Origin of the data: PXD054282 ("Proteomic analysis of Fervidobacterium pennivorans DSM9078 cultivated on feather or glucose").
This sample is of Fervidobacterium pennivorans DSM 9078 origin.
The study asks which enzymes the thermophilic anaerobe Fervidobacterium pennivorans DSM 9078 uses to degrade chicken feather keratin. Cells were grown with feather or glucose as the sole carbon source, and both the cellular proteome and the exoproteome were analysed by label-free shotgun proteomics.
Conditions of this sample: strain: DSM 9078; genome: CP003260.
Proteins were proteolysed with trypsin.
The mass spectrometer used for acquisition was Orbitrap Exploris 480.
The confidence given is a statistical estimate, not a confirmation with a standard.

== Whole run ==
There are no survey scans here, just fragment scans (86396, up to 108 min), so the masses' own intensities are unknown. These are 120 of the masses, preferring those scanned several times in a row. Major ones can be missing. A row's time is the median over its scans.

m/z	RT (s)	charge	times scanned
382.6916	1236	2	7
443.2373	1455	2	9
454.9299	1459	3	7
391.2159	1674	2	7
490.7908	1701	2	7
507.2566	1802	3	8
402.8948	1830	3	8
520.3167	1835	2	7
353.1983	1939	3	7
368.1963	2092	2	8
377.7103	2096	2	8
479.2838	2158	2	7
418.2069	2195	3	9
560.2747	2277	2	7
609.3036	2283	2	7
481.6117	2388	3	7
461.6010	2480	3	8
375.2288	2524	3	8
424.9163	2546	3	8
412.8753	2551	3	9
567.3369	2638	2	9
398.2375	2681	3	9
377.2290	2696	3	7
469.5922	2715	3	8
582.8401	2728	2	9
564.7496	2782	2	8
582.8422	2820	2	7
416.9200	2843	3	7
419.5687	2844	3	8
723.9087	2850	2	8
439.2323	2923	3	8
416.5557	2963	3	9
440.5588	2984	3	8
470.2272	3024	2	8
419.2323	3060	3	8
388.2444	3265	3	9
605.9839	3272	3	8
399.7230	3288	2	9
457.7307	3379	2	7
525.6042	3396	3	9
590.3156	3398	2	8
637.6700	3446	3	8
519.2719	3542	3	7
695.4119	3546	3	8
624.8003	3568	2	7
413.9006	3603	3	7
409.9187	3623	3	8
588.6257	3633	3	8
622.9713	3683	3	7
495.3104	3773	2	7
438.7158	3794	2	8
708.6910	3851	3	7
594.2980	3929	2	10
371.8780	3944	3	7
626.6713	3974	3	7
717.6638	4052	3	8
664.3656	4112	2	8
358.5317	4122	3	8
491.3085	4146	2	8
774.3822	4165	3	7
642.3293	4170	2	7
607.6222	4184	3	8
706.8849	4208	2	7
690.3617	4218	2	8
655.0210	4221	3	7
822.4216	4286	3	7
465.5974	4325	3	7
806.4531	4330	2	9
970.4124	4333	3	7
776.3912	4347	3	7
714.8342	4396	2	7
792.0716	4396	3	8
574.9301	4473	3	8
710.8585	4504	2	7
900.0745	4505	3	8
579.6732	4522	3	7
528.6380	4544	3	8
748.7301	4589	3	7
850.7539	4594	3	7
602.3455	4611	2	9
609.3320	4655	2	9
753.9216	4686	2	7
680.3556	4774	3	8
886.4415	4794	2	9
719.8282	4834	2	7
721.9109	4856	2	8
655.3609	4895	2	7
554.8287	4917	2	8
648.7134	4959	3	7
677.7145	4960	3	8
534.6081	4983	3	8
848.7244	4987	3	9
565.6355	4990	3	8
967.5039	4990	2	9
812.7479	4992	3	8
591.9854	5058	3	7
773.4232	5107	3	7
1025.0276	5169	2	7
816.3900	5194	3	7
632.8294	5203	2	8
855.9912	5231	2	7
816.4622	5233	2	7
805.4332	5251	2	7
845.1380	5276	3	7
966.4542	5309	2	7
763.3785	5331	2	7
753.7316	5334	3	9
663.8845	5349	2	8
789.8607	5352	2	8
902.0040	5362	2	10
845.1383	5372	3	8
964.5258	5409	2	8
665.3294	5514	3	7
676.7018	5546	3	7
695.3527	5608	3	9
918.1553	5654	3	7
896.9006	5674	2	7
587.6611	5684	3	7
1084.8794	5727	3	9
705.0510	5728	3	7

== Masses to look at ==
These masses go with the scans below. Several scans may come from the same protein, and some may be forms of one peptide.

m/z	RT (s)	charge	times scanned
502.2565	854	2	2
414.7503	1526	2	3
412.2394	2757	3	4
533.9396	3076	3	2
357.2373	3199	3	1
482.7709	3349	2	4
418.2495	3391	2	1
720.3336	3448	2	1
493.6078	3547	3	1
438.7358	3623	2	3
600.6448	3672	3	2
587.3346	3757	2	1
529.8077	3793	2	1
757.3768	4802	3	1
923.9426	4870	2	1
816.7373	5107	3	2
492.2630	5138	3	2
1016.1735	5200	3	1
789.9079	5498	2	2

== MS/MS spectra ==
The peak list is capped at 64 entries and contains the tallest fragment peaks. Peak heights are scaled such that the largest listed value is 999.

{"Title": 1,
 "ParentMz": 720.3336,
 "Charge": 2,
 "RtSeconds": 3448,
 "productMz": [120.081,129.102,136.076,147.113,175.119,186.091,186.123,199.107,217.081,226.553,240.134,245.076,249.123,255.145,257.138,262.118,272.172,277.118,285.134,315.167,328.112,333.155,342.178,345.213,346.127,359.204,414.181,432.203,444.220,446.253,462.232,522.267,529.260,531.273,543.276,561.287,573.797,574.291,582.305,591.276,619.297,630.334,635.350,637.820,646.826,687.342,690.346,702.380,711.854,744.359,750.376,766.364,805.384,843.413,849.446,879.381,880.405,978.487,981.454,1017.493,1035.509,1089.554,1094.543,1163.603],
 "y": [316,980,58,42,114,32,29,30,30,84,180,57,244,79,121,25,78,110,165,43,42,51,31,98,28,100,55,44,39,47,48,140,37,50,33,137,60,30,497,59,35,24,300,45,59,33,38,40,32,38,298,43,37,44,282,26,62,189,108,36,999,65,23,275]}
Best candidate: DETLTNFC[+57.0215]GAGVR
Est. probability: 0.90
Alternatives: -
Fragment matches: 120.081 F immonium; 175.119 y1; 217.081 a2; 245.076 b2; 328.112 b3-H2O; 346.127 b3; 619.297 y6; 766.364 y7; 880.405 y8; 981.454 y9; 1094.543 y10

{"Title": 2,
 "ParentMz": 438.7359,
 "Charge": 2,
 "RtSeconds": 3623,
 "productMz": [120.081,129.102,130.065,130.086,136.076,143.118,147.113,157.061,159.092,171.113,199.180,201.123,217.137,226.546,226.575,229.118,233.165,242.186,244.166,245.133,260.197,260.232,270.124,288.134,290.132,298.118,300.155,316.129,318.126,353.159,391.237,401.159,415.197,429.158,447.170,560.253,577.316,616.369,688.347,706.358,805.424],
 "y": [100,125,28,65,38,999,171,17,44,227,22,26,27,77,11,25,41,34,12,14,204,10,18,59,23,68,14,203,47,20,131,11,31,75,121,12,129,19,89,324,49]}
Best candidate: AVEWMLK
Est. probability: 0.99
Alternatives: -
Fragment matches: 129.102 y1-H2O; 130.086 y1-NH3; 143.118 a2; 147.113 y1; 159.092 W immonium; 171.113 b2; 201.123 int VE-CO; 217.137 int ML-CO; 229.118 int VE; 242.186 y2-H2O; 245.133 int ML; 260.197 y2; 288.134 int EW-CO; 290.132 int WM-CO; 298.118 int EW-H2O; 300.155 b3; 316.129 int EW; 318.126 int WM; 391.237 y3; 415.197 int VEW; 429.158 int EWM-H2O; 447.170 int EWM; 560.253 int EWML; 577.316 y4; 688.347 y5-H2O; 706.358 y5; 805.424 y6

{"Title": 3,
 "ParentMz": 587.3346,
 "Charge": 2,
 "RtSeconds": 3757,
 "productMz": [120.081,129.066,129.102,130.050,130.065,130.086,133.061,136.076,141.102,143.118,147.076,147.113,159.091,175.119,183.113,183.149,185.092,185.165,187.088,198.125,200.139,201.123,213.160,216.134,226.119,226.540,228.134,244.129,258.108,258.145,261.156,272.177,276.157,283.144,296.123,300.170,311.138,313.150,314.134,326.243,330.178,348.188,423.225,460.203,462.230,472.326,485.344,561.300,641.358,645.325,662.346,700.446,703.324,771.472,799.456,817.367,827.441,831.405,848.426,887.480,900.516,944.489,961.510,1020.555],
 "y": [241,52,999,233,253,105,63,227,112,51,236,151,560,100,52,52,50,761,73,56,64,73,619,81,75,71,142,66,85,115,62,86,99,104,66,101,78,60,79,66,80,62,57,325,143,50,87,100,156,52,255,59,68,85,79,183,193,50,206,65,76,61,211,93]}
Best candidate: IVLWTVNSKN
Est. probability: 0.99
Alternatives: -
Fragment matches: 133.061 y1; 159.091 W immonium; 185.165 a2; 213.160 b2; 244.129 y2-NH3; 261.156 y2; 326.243 b3; 330.178 y3-H2O; 348.188 y3; 462.230 y4; 561.300 y5; 645.325 y6-NH3; 662.346 y6; 831.405 y7-NH3; 848.426 y7; 944.489 y8-NH3; 961.510 y8

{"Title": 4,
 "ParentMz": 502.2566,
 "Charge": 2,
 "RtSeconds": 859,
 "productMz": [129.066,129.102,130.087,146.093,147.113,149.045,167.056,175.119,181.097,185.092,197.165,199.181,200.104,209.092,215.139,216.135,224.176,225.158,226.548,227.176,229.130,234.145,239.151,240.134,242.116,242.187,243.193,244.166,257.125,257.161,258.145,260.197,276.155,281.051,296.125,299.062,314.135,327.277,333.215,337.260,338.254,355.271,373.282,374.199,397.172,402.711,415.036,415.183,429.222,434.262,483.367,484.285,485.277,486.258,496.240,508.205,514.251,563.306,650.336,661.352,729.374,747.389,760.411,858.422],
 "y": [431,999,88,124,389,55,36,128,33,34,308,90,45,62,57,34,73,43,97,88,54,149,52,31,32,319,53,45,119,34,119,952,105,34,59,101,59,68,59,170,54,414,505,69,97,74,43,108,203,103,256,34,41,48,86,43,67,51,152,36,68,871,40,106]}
Best candidate: GAQPSETVSK
Est. probability: 0.99
Alternatives: -
Fragment matches: 129.066 b2; 129.102 y1-H2O; 130.087 y1-NH3; 147.113 y1; 216.135 y2-H2O; 229.130 a3; 234.145 y2; 257.125 b3; 296.125 int PSE-H2O; 314.135 int PSE; 333.215 y3; 374.199 y7++; 415.183 int PSET; 429.222 y8-H2O++; 434.262 y4; 514.251 int PSETV; 563.306 y5; 650.336 y6; 729.374 y7-H2O; 747.389 y7; 858.422 y8-NH3

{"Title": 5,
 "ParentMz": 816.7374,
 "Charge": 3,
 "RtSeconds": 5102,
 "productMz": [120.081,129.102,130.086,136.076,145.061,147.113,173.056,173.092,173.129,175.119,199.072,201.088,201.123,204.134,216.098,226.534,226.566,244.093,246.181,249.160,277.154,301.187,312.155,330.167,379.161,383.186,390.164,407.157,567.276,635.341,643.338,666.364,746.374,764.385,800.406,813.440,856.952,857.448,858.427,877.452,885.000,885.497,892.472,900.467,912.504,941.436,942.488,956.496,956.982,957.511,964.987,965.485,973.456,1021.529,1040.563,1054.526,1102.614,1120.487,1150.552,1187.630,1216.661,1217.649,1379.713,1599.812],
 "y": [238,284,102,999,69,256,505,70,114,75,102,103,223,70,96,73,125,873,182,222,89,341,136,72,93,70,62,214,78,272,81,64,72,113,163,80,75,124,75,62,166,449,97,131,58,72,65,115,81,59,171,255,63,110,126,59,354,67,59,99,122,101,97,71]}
Best candidate: DGAYIESLGYYNPLKEPYEVK
Est. probability: 0.99
Alternatives: -
Fragment matches: 129.102 y1-H2O; 130.086 y1-NH3; 136.076 Y immonium; 145.061 a2; 147.113 y1; 173.056 b2; 173.129 int SL-CO; 201.123 int SL; 216.098 a3; 244.093 b3; 246.181 y2; 249.160 int YI-CO; 277.154 int YI; 312.155 int IES-H2O; 330.167 int IES; 379.161 a4; 390.164 int EPY; 407.157 b4; 635.341 y5; 746.374 y6-H2O; 764.385 y6; 800.406 y13++; 856.952 y14++; 857.448 y14++ M+1; 892.472 y7; 900.467 y15++; 964.987 y16++; 965.485 y16++ M+1; 1021.529 y17++; 1102.614 y9; 1216.661 y10; 1379.713 y11; 1599.812 y13

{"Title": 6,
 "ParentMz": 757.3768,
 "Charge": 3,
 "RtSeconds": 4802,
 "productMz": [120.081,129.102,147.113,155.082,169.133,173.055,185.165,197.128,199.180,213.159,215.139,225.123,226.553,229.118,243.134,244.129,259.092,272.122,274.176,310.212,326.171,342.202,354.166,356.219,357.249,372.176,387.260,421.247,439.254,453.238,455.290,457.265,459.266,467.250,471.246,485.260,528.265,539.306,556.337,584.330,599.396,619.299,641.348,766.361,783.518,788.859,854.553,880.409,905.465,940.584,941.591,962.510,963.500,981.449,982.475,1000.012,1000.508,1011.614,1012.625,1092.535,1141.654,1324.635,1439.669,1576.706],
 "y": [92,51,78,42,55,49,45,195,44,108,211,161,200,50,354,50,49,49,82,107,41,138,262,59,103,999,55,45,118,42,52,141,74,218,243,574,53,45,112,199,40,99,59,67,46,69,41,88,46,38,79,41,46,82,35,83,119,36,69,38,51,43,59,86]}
Relative to scan 1, the neutral mass is about 830.46 Da heavier. Shared peaks include scan 1's y6, y7, y8 and y9.
Best candidate: DGVPVLIHDETLTNFC[+57.0215]GAGVR
Est. probability: 0.90
Alternatives: -
Fragment matches: 120.081 F immonium; 173.055 b2; 244.129 a3; 272.122 b3; 459.266 y5; 619.299 y6; 766.361 y7; 788.859 y14++; 880.409 y8; 981.449 y9; 1000.012 y18++; 1000.508 y18++ M+1; 1324.635 y12; 1439.669 y13; 1576.706 y14
Likely also present: ELEEASAALGALPLK (2+), giving 147.113 y1; 243.134 b2; 357.249 y3; 372.176 b3; 940.584 y10; 1011.614 y11

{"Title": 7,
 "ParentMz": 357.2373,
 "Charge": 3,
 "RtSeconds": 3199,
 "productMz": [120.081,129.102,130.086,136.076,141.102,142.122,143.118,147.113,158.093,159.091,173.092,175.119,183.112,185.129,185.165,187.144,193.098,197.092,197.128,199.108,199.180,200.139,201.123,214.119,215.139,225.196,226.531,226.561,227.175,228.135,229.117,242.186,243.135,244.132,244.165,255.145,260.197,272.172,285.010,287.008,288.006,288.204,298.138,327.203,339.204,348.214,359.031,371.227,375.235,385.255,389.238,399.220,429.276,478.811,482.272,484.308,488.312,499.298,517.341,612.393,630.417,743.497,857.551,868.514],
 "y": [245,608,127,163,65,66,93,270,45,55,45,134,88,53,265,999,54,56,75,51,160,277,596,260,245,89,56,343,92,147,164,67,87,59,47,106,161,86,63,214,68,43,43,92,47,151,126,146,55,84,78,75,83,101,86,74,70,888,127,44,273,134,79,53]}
Best candidate: LVNIIKELK
Est. probability: 0.99
Alternatives: -
Fragment matches: 129.102 y1-H2O; 130.086 y1-NH3; 147.113 y1; 185.165 a2; 242.186 y2-H2O; 260.197 y2; 327.203 b3; 371.227 y3-H2O; 389.238 y3; 429.276 y7++; 478.811 y8++; 517.341 y4; 630.417 y5; 743.497 y6; 857.551 y7

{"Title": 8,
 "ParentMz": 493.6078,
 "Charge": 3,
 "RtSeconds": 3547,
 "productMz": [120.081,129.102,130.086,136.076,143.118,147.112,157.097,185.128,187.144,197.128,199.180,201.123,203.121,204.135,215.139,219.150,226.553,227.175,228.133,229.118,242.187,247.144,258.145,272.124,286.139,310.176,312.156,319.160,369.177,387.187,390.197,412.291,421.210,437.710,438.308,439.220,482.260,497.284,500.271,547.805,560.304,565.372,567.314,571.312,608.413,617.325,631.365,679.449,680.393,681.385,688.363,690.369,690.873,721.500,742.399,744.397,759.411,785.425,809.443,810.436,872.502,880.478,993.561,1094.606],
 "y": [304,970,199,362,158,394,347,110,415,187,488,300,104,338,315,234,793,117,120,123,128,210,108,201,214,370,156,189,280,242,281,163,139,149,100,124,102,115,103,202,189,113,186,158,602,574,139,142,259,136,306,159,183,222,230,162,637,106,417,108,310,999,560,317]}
Best candidate: VGDLTLAELKEYK
Est. probability: 0.99
Alternatives: -
Fragment matches: 129.102 a2; 130.086 y1-NH3; 136.076 Y immonium; 147.112 y1; 157.097 b2; 272.124 b3; 286.139 int GDL; 310.176 y2; 387.187 int GDLT; 421.210 y3-H2O; 439.220 y3; 497.284 y8++; 500.271 int ELKE; 547.805 y9++; 567.314 y4; 680.393 y5; 690.369 y12++; 690.873 y12++ M+1; 809.443 y6; 880.478 y7; 993.561 y8; 1094.606 y9
Likely also present: AVKIPVIAAGGIADGK (3+), giving 204.135 y2; 319.160 y3; 390.197 y4; 412.291 b4; 560.304 y6; 608.413 b6; 617.325 y7; 688.363 y8; 721.500 b7

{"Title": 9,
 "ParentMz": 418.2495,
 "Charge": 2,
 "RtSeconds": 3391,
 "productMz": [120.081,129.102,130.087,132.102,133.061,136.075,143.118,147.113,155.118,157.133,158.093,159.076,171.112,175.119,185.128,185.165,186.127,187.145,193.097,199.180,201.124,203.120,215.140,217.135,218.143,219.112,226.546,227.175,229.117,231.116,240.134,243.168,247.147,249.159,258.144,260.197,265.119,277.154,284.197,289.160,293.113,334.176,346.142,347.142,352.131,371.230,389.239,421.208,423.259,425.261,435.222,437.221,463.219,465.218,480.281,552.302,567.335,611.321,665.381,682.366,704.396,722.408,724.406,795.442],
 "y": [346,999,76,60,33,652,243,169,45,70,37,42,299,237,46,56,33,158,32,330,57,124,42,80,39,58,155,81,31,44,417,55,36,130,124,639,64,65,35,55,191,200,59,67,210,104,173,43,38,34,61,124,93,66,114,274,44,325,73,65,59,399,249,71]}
Best candidate: LGIELYK
Est. probability: 0.70
Alternatives: LGLYEKL - 0.05
Fragment matches (best match): 129.102 y1-H2O; 130.087 y1-NH3; 136.075 Y immonium; 143.118 a2; 147.113 y1; 171.112 b2; 284.197 b3; 423.259 y3; 552.302 y4; 665.381 y5; 704.396 y6-H2O; 722.408 y6

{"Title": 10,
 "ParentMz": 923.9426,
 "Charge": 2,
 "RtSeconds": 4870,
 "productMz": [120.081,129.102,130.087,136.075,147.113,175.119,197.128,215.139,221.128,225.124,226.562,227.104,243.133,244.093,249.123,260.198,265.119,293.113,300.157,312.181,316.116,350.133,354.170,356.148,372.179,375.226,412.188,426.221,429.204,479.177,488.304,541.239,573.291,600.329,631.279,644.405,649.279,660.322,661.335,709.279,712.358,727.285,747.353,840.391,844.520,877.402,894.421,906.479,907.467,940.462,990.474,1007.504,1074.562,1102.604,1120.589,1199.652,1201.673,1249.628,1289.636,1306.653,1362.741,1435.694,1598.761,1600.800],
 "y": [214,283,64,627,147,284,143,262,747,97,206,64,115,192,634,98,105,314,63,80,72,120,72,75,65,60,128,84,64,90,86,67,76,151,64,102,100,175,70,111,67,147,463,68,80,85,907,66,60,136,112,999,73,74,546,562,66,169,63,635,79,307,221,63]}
Best candidate: TFYEGEIIFSSFNHR
Est. probability: 0.99
Alternatives: -
Fragment matches: 120.081 F immonium; 136.075 Y immonium; 175.119 y1; 215.139 int EI-CO; 221.128 a2; 225.124 int EI-H2O; 243.133 int EI; 249.123 b2; 265.119 int YE-CO; 293.113 int YE; 300.157 int GEI; 312.181 y2; 316.116 int EGE; 350.133 int YEG; 412.188 b3; 426.221 y3; 479.177 int YEGE; 573.291 y4; 660.322 y5; 709.279 b6-H2O; 747.353 y6; 877.402 y7-NH3; 894.421 y7; 990.474 y8-NH3; 1007.504 y8; 1120.589 y9; 1249.628 y10; 1289.636 y11-NH3; 1306.653 y11; 1435.694 y12; 1598.761 y13

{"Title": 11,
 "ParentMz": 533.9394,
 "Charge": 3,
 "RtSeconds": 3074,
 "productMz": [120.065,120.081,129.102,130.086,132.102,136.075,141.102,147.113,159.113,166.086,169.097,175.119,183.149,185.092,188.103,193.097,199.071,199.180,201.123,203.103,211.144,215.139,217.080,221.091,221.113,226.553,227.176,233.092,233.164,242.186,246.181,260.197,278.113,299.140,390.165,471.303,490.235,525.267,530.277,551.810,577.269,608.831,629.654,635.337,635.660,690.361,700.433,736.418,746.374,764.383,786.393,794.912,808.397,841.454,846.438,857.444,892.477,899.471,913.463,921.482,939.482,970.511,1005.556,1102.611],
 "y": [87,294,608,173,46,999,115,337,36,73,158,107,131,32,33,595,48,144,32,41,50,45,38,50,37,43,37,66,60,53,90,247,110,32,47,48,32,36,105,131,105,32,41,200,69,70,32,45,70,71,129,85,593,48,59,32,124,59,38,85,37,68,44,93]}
Compared with scan 5, the neutral mass is about 848.39 Da lighter. Recurring here: that scan's y1, y2, y5, y6, y7 and y9.
Best candidate: GYYNPLKEPYEVK
Est. probability: 0.99
Alternatives: -
Fragment matches: 129.102 y1-H2O; 130.086 y1-NH3; 136.075 Y immonium; 147.113 y1; 183.149 int PL-CO; 193.097 a2; 211.144 int PL; 221.091 b2; 242.186 int LK; 246.181 y2; 278.113 int YN; 390.165 int EPY; 551.810 y9++; 608.831 y10++; 635.337 y5; 690.361 y11++; 746.374 y6-H2O; 764.383 y6; 892.477 y7; 1005.556 y8; 1102.611 y9

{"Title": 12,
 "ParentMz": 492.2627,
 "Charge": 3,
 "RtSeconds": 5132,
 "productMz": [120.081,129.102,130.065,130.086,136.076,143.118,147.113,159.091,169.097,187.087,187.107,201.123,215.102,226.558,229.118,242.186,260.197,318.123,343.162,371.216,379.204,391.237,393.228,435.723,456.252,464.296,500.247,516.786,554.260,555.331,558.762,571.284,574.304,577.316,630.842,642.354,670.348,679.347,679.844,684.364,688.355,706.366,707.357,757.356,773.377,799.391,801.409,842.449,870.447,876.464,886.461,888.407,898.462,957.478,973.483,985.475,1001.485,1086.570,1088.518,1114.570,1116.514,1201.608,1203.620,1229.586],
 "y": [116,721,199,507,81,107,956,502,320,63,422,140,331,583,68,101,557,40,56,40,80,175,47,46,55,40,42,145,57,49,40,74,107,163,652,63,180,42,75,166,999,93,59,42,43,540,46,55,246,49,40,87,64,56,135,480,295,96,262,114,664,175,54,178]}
Against scan 2, the neutral mass is about 598.31 Da heavier. The peaks in common include scan 2's y1, y2, y3, y4 and y5. Shifted by that mass: that scan's b3 to 898.462 (b8 here).
Best candidate: VDIDRAVEWMLK
Est. probability: 0.99
Alternatives: -
Fragment matches: 129.102 y1-H2O; 130.086 y1-NH3; 147.113 y1; 159.091 W immonium; 187.107 a2; 201.123 int DI-CO; 215.102 b2; 229.118 int DI; 242.186 y2-H2O; 260.197 y2; 391.237 y3; 500.247 int DIDR; 516.786 y8++; 574.304 y9++; 577.316 y4; 630.842 y10++; 642.354 a6; 670.348 b6; 679.347 y11-H2O++; 679.844 y11-NH3++; 688.355 y11++; 706.366 y5; 876.464 y7; 898.462 b8

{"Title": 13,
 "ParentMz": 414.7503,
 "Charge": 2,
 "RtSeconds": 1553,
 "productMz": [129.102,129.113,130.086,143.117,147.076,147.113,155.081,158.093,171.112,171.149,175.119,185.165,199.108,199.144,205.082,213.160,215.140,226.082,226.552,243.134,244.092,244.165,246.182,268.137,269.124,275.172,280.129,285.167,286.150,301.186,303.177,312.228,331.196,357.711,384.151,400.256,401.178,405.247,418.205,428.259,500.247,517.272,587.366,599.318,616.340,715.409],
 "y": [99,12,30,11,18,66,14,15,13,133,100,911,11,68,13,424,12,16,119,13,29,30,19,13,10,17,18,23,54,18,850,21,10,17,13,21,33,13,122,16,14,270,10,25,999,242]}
Best candidate: IVVVDQR
Est. probability: 0.99
Alternatives: -
Fragment matches: 129.113 R immonium; 158.093 y1-NH3; 171.149 int VV-CO; 175.119 y1; 185.165 a2; 199.144 int VV; 213.160 b2; 244.092 int DQ; 285.167 y2-H2O; 286.150 y2-NH3; 303.177 y2; 312.228 b3; 401.178 y3-NH3; 418.205 y3; 500.247 y4-NH3; 517.272 y4; 599.318 y5-NH3; 616.340 y5; 715.409 y6

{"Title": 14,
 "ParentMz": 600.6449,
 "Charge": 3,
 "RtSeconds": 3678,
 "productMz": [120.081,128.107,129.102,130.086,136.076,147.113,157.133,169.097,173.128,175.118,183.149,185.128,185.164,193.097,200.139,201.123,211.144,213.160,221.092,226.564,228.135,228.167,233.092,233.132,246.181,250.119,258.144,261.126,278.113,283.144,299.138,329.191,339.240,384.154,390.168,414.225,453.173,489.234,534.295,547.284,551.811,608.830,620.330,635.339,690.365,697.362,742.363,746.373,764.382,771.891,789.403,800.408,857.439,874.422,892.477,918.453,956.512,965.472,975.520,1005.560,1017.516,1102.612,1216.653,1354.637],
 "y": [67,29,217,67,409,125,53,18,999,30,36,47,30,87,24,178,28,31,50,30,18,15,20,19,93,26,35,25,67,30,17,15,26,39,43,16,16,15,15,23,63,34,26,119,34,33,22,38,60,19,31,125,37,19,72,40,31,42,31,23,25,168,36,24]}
Against scan 11, this peptide measures about 200.12 Da heavier. The peaks in common include that scan's y5, y6, y7, y8, y9, y9++, y10++ and y11++.
Best candidate: SLGYYNPLKEPYEVK
Est. probability: 0.99
Alternatives: -
Fragment matches: 129.102 y1-H2O; 130.086 y1-NH3; 136.076 Y immonium; 147.113 y1; 173.128 a2; 183.149 int PL-CO; 193.097 int GY-CO; 201.123 b2; 211.144 int PL; 221.092 int GY; 246.181 y2; 250.119 int YN-CO; 258.144 b3; 278.113 int YN; 339.240 int PLK; 384.154 int GYY; 390.168 int EPY; 489.234 int PYEV; 551.811 y9++; 608.830 y10++; 635.339 y5; 690.365 y11++; 746.373 y6-H2O; 764.382 y6; 771.891 y12++; 800.408 y13++; 892.477 y7; 1005.560 y8; 1102.612 y9; 1216.653 y10

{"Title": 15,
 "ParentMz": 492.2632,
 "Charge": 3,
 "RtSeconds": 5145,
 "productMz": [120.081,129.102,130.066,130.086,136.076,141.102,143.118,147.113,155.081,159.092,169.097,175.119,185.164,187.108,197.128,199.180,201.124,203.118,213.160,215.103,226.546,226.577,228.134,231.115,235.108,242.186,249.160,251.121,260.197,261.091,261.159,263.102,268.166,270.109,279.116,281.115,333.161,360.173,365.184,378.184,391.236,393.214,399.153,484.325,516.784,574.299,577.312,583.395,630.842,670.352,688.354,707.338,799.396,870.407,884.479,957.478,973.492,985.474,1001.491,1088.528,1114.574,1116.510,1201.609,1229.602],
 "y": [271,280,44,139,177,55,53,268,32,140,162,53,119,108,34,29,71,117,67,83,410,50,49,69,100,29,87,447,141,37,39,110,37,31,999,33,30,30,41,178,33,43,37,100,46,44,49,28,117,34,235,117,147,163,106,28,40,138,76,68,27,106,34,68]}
The same precursor as scan 12 and at about the same time. The peaks in common include that scan's y1, y2, y3, y4, y8++, y9++, y10++ and y11++.
Best candidate: VDIDRAVEWMLK
Est. probability: 0.98
Alternatives: -
Fragment matches: 129.102 y1-H2O; 130.086 y1-NH3; 147.113 y1; 159.092 W immonium; 187.108 a2; 215.103 b2; 242.186 y2-H2O; 260.197 y2; 391.236 y3; 516.784 y8++; 574.299 y9++; 577.312 y4; 630.842 y10++; 670.352 b6; 688.354 y11++

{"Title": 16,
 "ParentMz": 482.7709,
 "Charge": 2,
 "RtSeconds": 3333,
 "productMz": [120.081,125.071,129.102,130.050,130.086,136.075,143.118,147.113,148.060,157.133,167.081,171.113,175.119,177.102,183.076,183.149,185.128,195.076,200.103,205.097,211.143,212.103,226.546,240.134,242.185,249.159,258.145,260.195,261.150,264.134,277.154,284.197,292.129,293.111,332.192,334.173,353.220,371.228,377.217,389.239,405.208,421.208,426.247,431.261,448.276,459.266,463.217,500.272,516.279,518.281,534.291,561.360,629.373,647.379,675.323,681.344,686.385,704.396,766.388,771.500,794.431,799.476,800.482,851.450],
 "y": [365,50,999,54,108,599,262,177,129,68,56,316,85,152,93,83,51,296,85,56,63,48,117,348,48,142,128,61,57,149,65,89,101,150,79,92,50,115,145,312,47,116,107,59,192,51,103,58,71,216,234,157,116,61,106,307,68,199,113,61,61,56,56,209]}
Best candidate: LGLYEKLE
Est. probability: 0.99
Alternatives: -
Fragment matches: 130.050 y1-H2O; 136.075 Y immonium; 143.118 a2; 148.060 y1; 171.113 b2; 284.197 b3; 371.228 y3-H2O; 389.239 y3; 421.208 int YEK; 463.217 int GLYE; 500.272 y4-H2O; 518.281 y4; 534.291 int LYEK; 681.344 y5; 686.385 b6-H2O; 704.396 b6; 794.431 y6; 799.476 b7-H2O; 800.482 b7-H2O M+1; 851.450 y7

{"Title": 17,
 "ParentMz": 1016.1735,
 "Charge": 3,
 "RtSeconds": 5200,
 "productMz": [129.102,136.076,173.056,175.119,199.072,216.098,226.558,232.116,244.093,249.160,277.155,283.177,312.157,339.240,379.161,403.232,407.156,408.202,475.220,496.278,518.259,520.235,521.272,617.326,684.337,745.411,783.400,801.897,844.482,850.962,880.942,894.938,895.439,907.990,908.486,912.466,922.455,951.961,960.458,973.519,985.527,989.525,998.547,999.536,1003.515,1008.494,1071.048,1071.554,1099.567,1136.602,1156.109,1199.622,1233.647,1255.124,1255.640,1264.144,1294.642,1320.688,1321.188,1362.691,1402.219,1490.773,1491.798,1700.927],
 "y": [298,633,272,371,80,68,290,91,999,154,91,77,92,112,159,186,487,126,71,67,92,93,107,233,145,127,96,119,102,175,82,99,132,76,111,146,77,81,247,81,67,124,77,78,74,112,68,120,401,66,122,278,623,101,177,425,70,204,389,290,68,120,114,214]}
Compared with scan 5, this peptide measures about 598.31 Da heavier. The peaks in common include scan 5's b2, b3 and b4. Moved by the same mass: that scan's y1 to 745.411 (y6 here), y2 to 844.482 (y7 here), y5 to 1233.647 (y10 here), y6 to 1362.691 (y11 here), y7 to 1490.773 (y12 here).
Best candidate: DGAYIESLGYYNPLKEPYEVKVDIDR
Est. probability: 0.99
Alternatives: -
Fragment matches: 136.076 Y immonium; 173.056 b2; 175.119 y1; 216.098 a3; 244.093 b3; 249.160 int YI-CO; 277.155 int YI; 339.240 int PLK; 379.161 a4; 403.232 y3; 407.156 b4; 518.259 y4; 520.235 b5; 617.326 y5; 745.411 y6; 844.482 y7; 850.962 y14++; 907.990 y15++; 908.486 y15++ M+1; 973.519 y8; 989.525 y16++; 1071.048 y17++; 1071.554 y17++ M+1; 1099.567 y18++; 1136.602 y9; 1156.109 y19++; 1199.622 y20++; 1233.647 y10; 1255.124 y21-H2O++; 1255.640 y21-NH3++; 1264.144 y21++; 1320.688 y22++; 1321.188 y22++ M+1; 1362.691 y11; 1402.219 y23++; 1490.773 y12; 1700.927 y14

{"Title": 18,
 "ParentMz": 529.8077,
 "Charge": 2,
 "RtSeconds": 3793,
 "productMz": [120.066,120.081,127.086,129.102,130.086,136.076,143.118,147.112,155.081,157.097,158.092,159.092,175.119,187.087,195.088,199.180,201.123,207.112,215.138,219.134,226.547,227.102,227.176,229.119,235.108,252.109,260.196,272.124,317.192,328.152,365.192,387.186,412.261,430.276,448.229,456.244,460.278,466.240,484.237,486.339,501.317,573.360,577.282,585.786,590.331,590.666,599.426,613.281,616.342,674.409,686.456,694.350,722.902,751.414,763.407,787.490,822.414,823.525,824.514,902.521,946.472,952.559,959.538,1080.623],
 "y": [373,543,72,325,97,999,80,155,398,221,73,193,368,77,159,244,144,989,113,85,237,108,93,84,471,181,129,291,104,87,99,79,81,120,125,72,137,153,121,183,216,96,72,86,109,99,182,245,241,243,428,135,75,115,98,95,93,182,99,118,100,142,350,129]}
Relative to scan 8, the neutral mass is about 420.20 Da lighter. Shared peaks include that scan's b2, b3 and y1. Shifted by that mass: scan 8's y5 to 260.196 (y2 here), y7 to 460.278 (y4 here), y8 to 573.360 (y5 here), y9 to 674.409 (y6 here).
Best candidate: VGDLTLAELK
Est. probability: 0.99
Alternatives: -
Fragment matches: 129.102 a2; 130.086 y1-NH3; 147.112 y1; 157.097 b2; 260.196 y2; 272.124 b3; 460.278 y4; 573.360 y5; 674.409 y6; 787.490 y7; 902.521 y8; 959.538 y9
Likely also present: HNLTIDQFDAIAAR (3+), giving 175.119 y1; 252.109 b2; 317.192 y3; 365.192 b3; 430.276 y4; 466.240 b4; 501.317 y5; 616.342 y6; 694.350 b6; 763.407 y7; 822.414 b7

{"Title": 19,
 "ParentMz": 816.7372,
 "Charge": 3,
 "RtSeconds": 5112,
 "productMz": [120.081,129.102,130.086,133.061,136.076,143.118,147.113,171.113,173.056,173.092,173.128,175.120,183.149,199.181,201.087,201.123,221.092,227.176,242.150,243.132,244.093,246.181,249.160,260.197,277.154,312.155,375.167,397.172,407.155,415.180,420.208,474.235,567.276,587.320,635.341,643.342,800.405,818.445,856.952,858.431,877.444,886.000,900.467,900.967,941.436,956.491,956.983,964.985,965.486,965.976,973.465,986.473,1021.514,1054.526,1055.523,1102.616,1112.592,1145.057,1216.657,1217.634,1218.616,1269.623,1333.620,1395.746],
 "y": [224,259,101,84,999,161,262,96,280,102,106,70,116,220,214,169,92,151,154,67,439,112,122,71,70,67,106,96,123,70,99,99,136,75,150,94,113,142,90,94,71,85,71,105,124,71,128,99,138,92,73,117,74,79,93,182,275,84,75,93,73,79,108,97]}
Same precursor as scan 5 and at about the same time. Recurring here: that scan's y2, y5, y9, y10, y13++, y14++, y15++ and y16++.
Best candidate: DGAYIESLGYYNPLKEPYEVK
Est. probability: 0.99
Alternatives: -
Fragment matches: 129.102 y1-H2O; 130.086 y1-NH3; 136.076 Y immonium; 147.113 y1; 173.056 b2; 244.093 b3; 246.181 y2; 375.167 int YNP; 407.155 b4; 635.341 y5; 800.405 y13++; 856.952 y14++; 900.467 y15++; 900.967 y15++ M+1; 964.985 y16++; 965.486 y16++ M+1; 1102.616 y9; 1216.657 y10
Likely also present: EAVDYLM[+15.9949]QVFGSEK (2+), giving 201.087 b2; 415.180 b4; 420.208 y4; 567.276 y5; 941.436 y8; 1054.526 y9

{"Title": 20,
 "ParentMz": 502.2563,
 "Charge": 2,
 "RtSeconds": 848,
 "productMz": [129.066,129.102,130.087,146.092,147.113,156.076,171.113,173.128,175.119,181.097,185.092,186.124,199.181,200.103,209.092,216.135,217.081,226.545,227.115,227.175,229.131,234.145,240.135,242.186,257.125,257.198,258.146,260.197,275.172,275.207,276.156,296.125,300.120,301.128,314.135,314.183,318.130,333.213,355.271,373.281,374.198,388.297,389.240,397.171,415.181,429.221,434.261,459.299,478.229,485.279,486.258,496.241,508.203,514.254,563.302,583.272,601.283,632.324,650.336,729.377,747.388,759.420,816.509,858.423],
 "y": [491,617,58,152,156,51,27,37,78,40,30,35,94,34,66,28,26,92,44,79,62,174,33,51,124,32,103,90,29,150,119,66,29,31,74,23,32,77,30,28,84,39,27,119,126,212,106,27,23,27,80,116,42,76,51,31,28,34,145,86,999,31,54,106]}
The same precursor as scan 4 and at about the same time. Shared peaks include scan 4's y1, y2, y3, y4, y5, y6, y7 and y7++.
Best candidate: GAQPSETVSK
Est. probability: 0.99
Alternatives: -
Fragment matches: 129.066 b2; 129.102 y1-H2O; 130.087 y1-NH3; 147.113 y1; 185.092 int PS; 200.103 int AQ; 216.135 y2-H2O; 217.081 int SE; 229.131 a3; 234.145 y2; 257.125 b3; 296.125 int PSE-H2O; 300.120 int SET-H2O; 314.135 int PSE; 318.130 int SET; 333.213 y3; 374.198 y7++; 415.181 int PSET; 429.221 y8-H2O++; 434.261 y4; 514.254 int PSETV; 563.302 y5; 601.283 int PSETVS; 632.324 y6-H2O; 650.336 y6; 729.377 y7-H2O; 747.388 y7; 858.423 y8-NH3

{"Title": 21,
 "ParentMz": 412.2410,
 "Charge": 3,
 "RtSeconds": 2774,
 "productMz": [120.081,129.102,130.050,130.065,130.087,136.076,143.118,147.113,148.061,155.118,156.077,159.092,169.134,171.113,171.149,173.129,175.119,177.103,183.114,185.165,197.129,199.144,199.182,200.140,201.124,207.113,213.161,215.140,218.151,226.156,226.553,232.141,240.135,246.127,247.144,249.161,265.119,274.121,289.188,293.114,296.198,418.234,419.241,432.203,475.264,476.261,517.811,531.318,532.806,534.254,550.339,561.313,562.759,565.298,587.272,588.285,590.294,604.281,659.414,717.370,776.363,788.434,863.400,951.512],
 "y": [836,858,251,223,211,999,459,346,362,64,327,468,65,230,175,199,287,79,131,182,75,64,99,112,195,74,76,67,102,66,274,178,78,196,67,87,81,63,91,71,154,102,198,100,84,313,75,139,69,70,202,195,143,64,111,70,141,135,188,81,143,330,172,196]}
Against scan 16, the neutral mass is about 270.17 Da heavier. The peaks in common include that scan's b2. Moved by the same mass: scan 16's y1 to 418.234 (y4 here), y3 to 659.414 (y6 here), y5 to 951.512 (y8 here).
Best candidate: LGLYEKLEAAK
Est. probability: 0.99
Alternatives: -
Fragment matches: 129.102 y1-H2O; 130.087 y1-NH3; 136.076 Y immonium; 143.118 a2; 147.113 y1; 171.113 b2; 200.140 y2-H2O; 201.124 y2-NH3; 218.151 y2; 289.188 y3; 418.234 y4; 476.261 y8++; 531.318 y5; 532.806 y9++; 561.313 y10++; 659.414 y6; 951.512 y8

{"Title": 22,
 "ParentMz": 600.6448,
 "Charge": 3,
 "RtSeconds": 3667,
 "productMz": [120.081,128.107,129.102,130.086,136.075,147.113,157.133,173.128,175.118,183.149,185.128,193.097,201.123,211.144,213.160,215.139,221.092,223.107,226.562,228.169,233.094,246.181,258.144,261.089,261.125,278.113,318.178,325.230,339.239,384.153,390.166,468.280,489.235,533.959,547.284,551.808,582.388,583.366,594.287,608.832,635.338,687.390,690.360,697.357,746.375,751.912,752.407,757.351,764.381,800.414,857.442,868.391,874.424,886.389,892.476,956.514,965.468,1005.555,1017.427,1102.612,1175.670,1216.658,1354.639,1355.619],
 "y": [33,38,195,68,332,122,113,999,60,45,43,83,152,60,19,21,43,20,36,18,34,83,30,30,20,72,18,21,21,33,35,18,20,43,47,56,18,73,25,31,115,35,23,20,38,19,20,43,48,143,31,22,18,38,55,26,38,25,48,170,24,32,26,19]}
The same precursor as scan 14 and at about the same time. Recurring here: scan 14's y6, y7, y8, y9, y9++, y10, y10++ and y11++.
Best candidate: SLGYYNPLKEPYEVK
Est. probability: 0.99
Alternatives: -
Fragment matches: 129.102 y1-H2O; 130.086 y1-NH3; 136.075 Y immonium; 147.113 y1; 173.128 a2; 183.149 int PL-CO; 193.097 int GY-CO; 201.123 b2; 211.144 int PL; 221.092 int GY; 228.169 y2-H2O; 246.181 y2; 258.144 b3; 261.125 int PY; 278.113 int YN; 339.239 int PLK; 384.153 int GYY; 390.166 int EPY; 468.280 int PLKE; 489.235 int PYEV; 551.808 y9++; 608.832 y10++; 635.338 y5; 690.360 y11++; 746.375 y6-H2O; 764.381 y6; 892.476 y7; 1005.555 y8; 1102.612 y9; 1216.658 y10

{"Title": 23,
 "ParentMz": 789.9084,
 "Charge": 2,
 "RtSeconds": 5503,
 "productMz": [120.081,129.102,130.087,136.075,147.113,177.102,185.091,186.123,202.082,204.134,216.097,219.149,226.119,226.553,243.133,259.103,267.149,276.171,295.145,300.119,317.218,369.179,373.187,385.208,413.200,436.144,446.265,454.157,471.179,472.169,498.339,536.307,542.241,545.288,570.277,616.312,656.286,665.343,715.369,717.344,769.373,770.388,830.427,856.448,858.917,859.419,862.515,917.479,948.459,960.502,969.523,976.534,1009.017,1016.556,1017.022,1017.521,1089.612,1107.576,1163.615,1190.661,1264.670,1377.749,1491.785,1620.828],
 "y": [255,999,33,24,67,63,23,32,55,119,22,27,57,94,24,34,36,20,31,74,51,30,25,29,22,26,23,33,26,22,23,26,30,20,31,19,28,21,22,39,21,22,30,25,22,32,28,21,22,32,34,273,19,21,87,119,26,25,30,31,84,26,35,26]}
Best candidate: SNGETIPTLEEFLK via the M+1 peak
Est. probability: 0.99
Alternatives: -
Fragment matches: 120.081 F immonium; 129.102 y1-H2O; 130.087 y1-NH3; 147.113 y1; 202.082 b2; 259.103 b3; 471.179 b5-H2O; 472.169 b5-NH3; 536.307 y4; 570.277 int PTLEE; 665.343 y5; 717.344 int PTLEEF; 976.534 y8; 1089.612 y9; 1190.661 y10

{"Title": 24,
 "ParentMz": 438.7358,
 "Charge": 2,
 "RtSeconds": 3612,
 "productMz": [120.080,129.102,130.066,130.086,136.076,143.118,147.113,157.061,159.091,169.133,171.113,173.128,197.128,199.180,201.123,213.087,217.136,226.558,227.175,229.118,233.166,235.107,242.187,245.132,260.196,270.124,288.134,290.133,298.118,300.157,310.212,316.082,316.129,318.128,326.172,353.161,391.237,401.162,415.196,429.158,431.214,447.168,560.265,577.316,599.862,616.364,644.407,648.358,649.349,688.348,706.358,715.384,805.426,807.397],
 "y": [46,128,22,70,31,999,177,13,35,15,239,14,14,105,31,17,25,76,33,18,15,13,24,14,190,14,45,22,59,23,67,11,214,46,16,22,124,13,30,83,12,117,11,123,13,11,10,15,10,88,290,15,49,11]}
Same precursor as scan 2 and at about the same time. Recurring here: that scan's b2, b3, y1, y2, y3, y4, y5 and y6.
Best candidate: AVEWMLK
Est. probability: 0.99
Alternatives: -
Fragment matches: 129.102 y1-H2O; 130.086 y1-NH3; 143.118 a2; 147.113 y1; 159.091 W immonium; 171.113 b2; 201.123 int VE-CO; 217.136 int ML-CO; 229.118 int VE; 242.187 y2-H2O; 245.132 int ML; 260.196 y2; 288.134 int EW-CO; 290.133 int WM-CO; 298.118 int EW-H2O; 300.157 b3; 316.129 int EW; 318.128 int WM; 391.237 y3; 415.196 int VEW; 429.158 int EWM-H2O; 431.214 int WML; 447.168 int EWM; 577.316 y4; 688.348 y5-H2O; 706.358 y5; 805.426 y6

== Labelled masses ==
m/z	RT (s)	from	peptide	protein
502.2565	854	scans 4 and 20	GAQPSETVSK	rpsP
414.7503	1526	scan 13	IVVVDQR	rpsP
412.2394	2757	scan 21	LGLYEKLEAAK	rpsP
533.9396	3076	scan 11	GYYNPLKEPYEVK	rpsP
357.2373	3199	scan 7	LVNIIKELK	Glycerophosphoryl diester phosphodiesterase (H9UBW3)
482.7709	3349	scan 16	LGLYEKLE	rpsP
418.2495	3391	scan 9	LGIELYK (uncertain)	-
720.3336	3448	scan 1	DETLTNFC[+57.0215]GAGVR	Glycerophosphoryl diester phosphodiesterase (H9UBW3)
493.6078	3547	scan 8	VGDLTLAELKEYK	Glycerophosphoryl diester phosphodiesterase (H9UBW3)
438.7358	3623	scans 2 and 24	AVEWMLK	rpsP
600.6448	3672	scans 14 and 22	SLGYYNPLKEPYEVK	rpsP
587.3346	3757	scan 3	IVLWTVNSKN	Glycerophosphoryl diester phosphodiesterase (H9UBW3)
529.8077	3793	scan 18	VGDLTLAELK	Glycerophosphoryl diester phosphodiesterase (H9UBW3)
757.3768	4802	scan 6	DGVPVLIHDETLTNFC[+57.0215]GAGVR	Glycerophosphoryl diester phosphodiesterase (H9UBW3)
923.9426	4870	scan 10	TFYEGEIIFSSFNHR	Glycerophosphoryl diester phosphodiesterase (H9UBW3)
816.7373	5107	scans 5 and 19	DGAYIESLGYYNPLKEPYEVK	rpsP
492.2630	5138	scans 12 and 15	VDIDRAVEWMLK	rpsP
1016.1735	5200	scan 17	DGAYIESLGYYNPLKEPYEVKVDIDR	rpsP
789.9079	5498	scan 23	SNGETIPTLEEFLK via the M+1 peak	Glycerophosphoryl diester phosphodiesterase (H9UBW3)

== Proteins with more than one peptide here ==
- Scans 1, 3, 6, 7, 8, 10, 18 and 23: 8 peptides of Glycerophosphoryl diester phosphodiesterase (Ferpe_0894, H9UBW3). These scans cover residues 41-88, 115-129, 184-192 and 198-207 of its 228 residues.
- Scans 2, 4, 5, 11, 12, 13, 14, 15, 16, 17, 19, 20, 21, 22 and 24: 10 peptides of Small ribosomal subunit protein bS16 (rpsP, H9UBZ0). These scans cover residues 19-25, 29-71 and 76-86 of its 91 residues.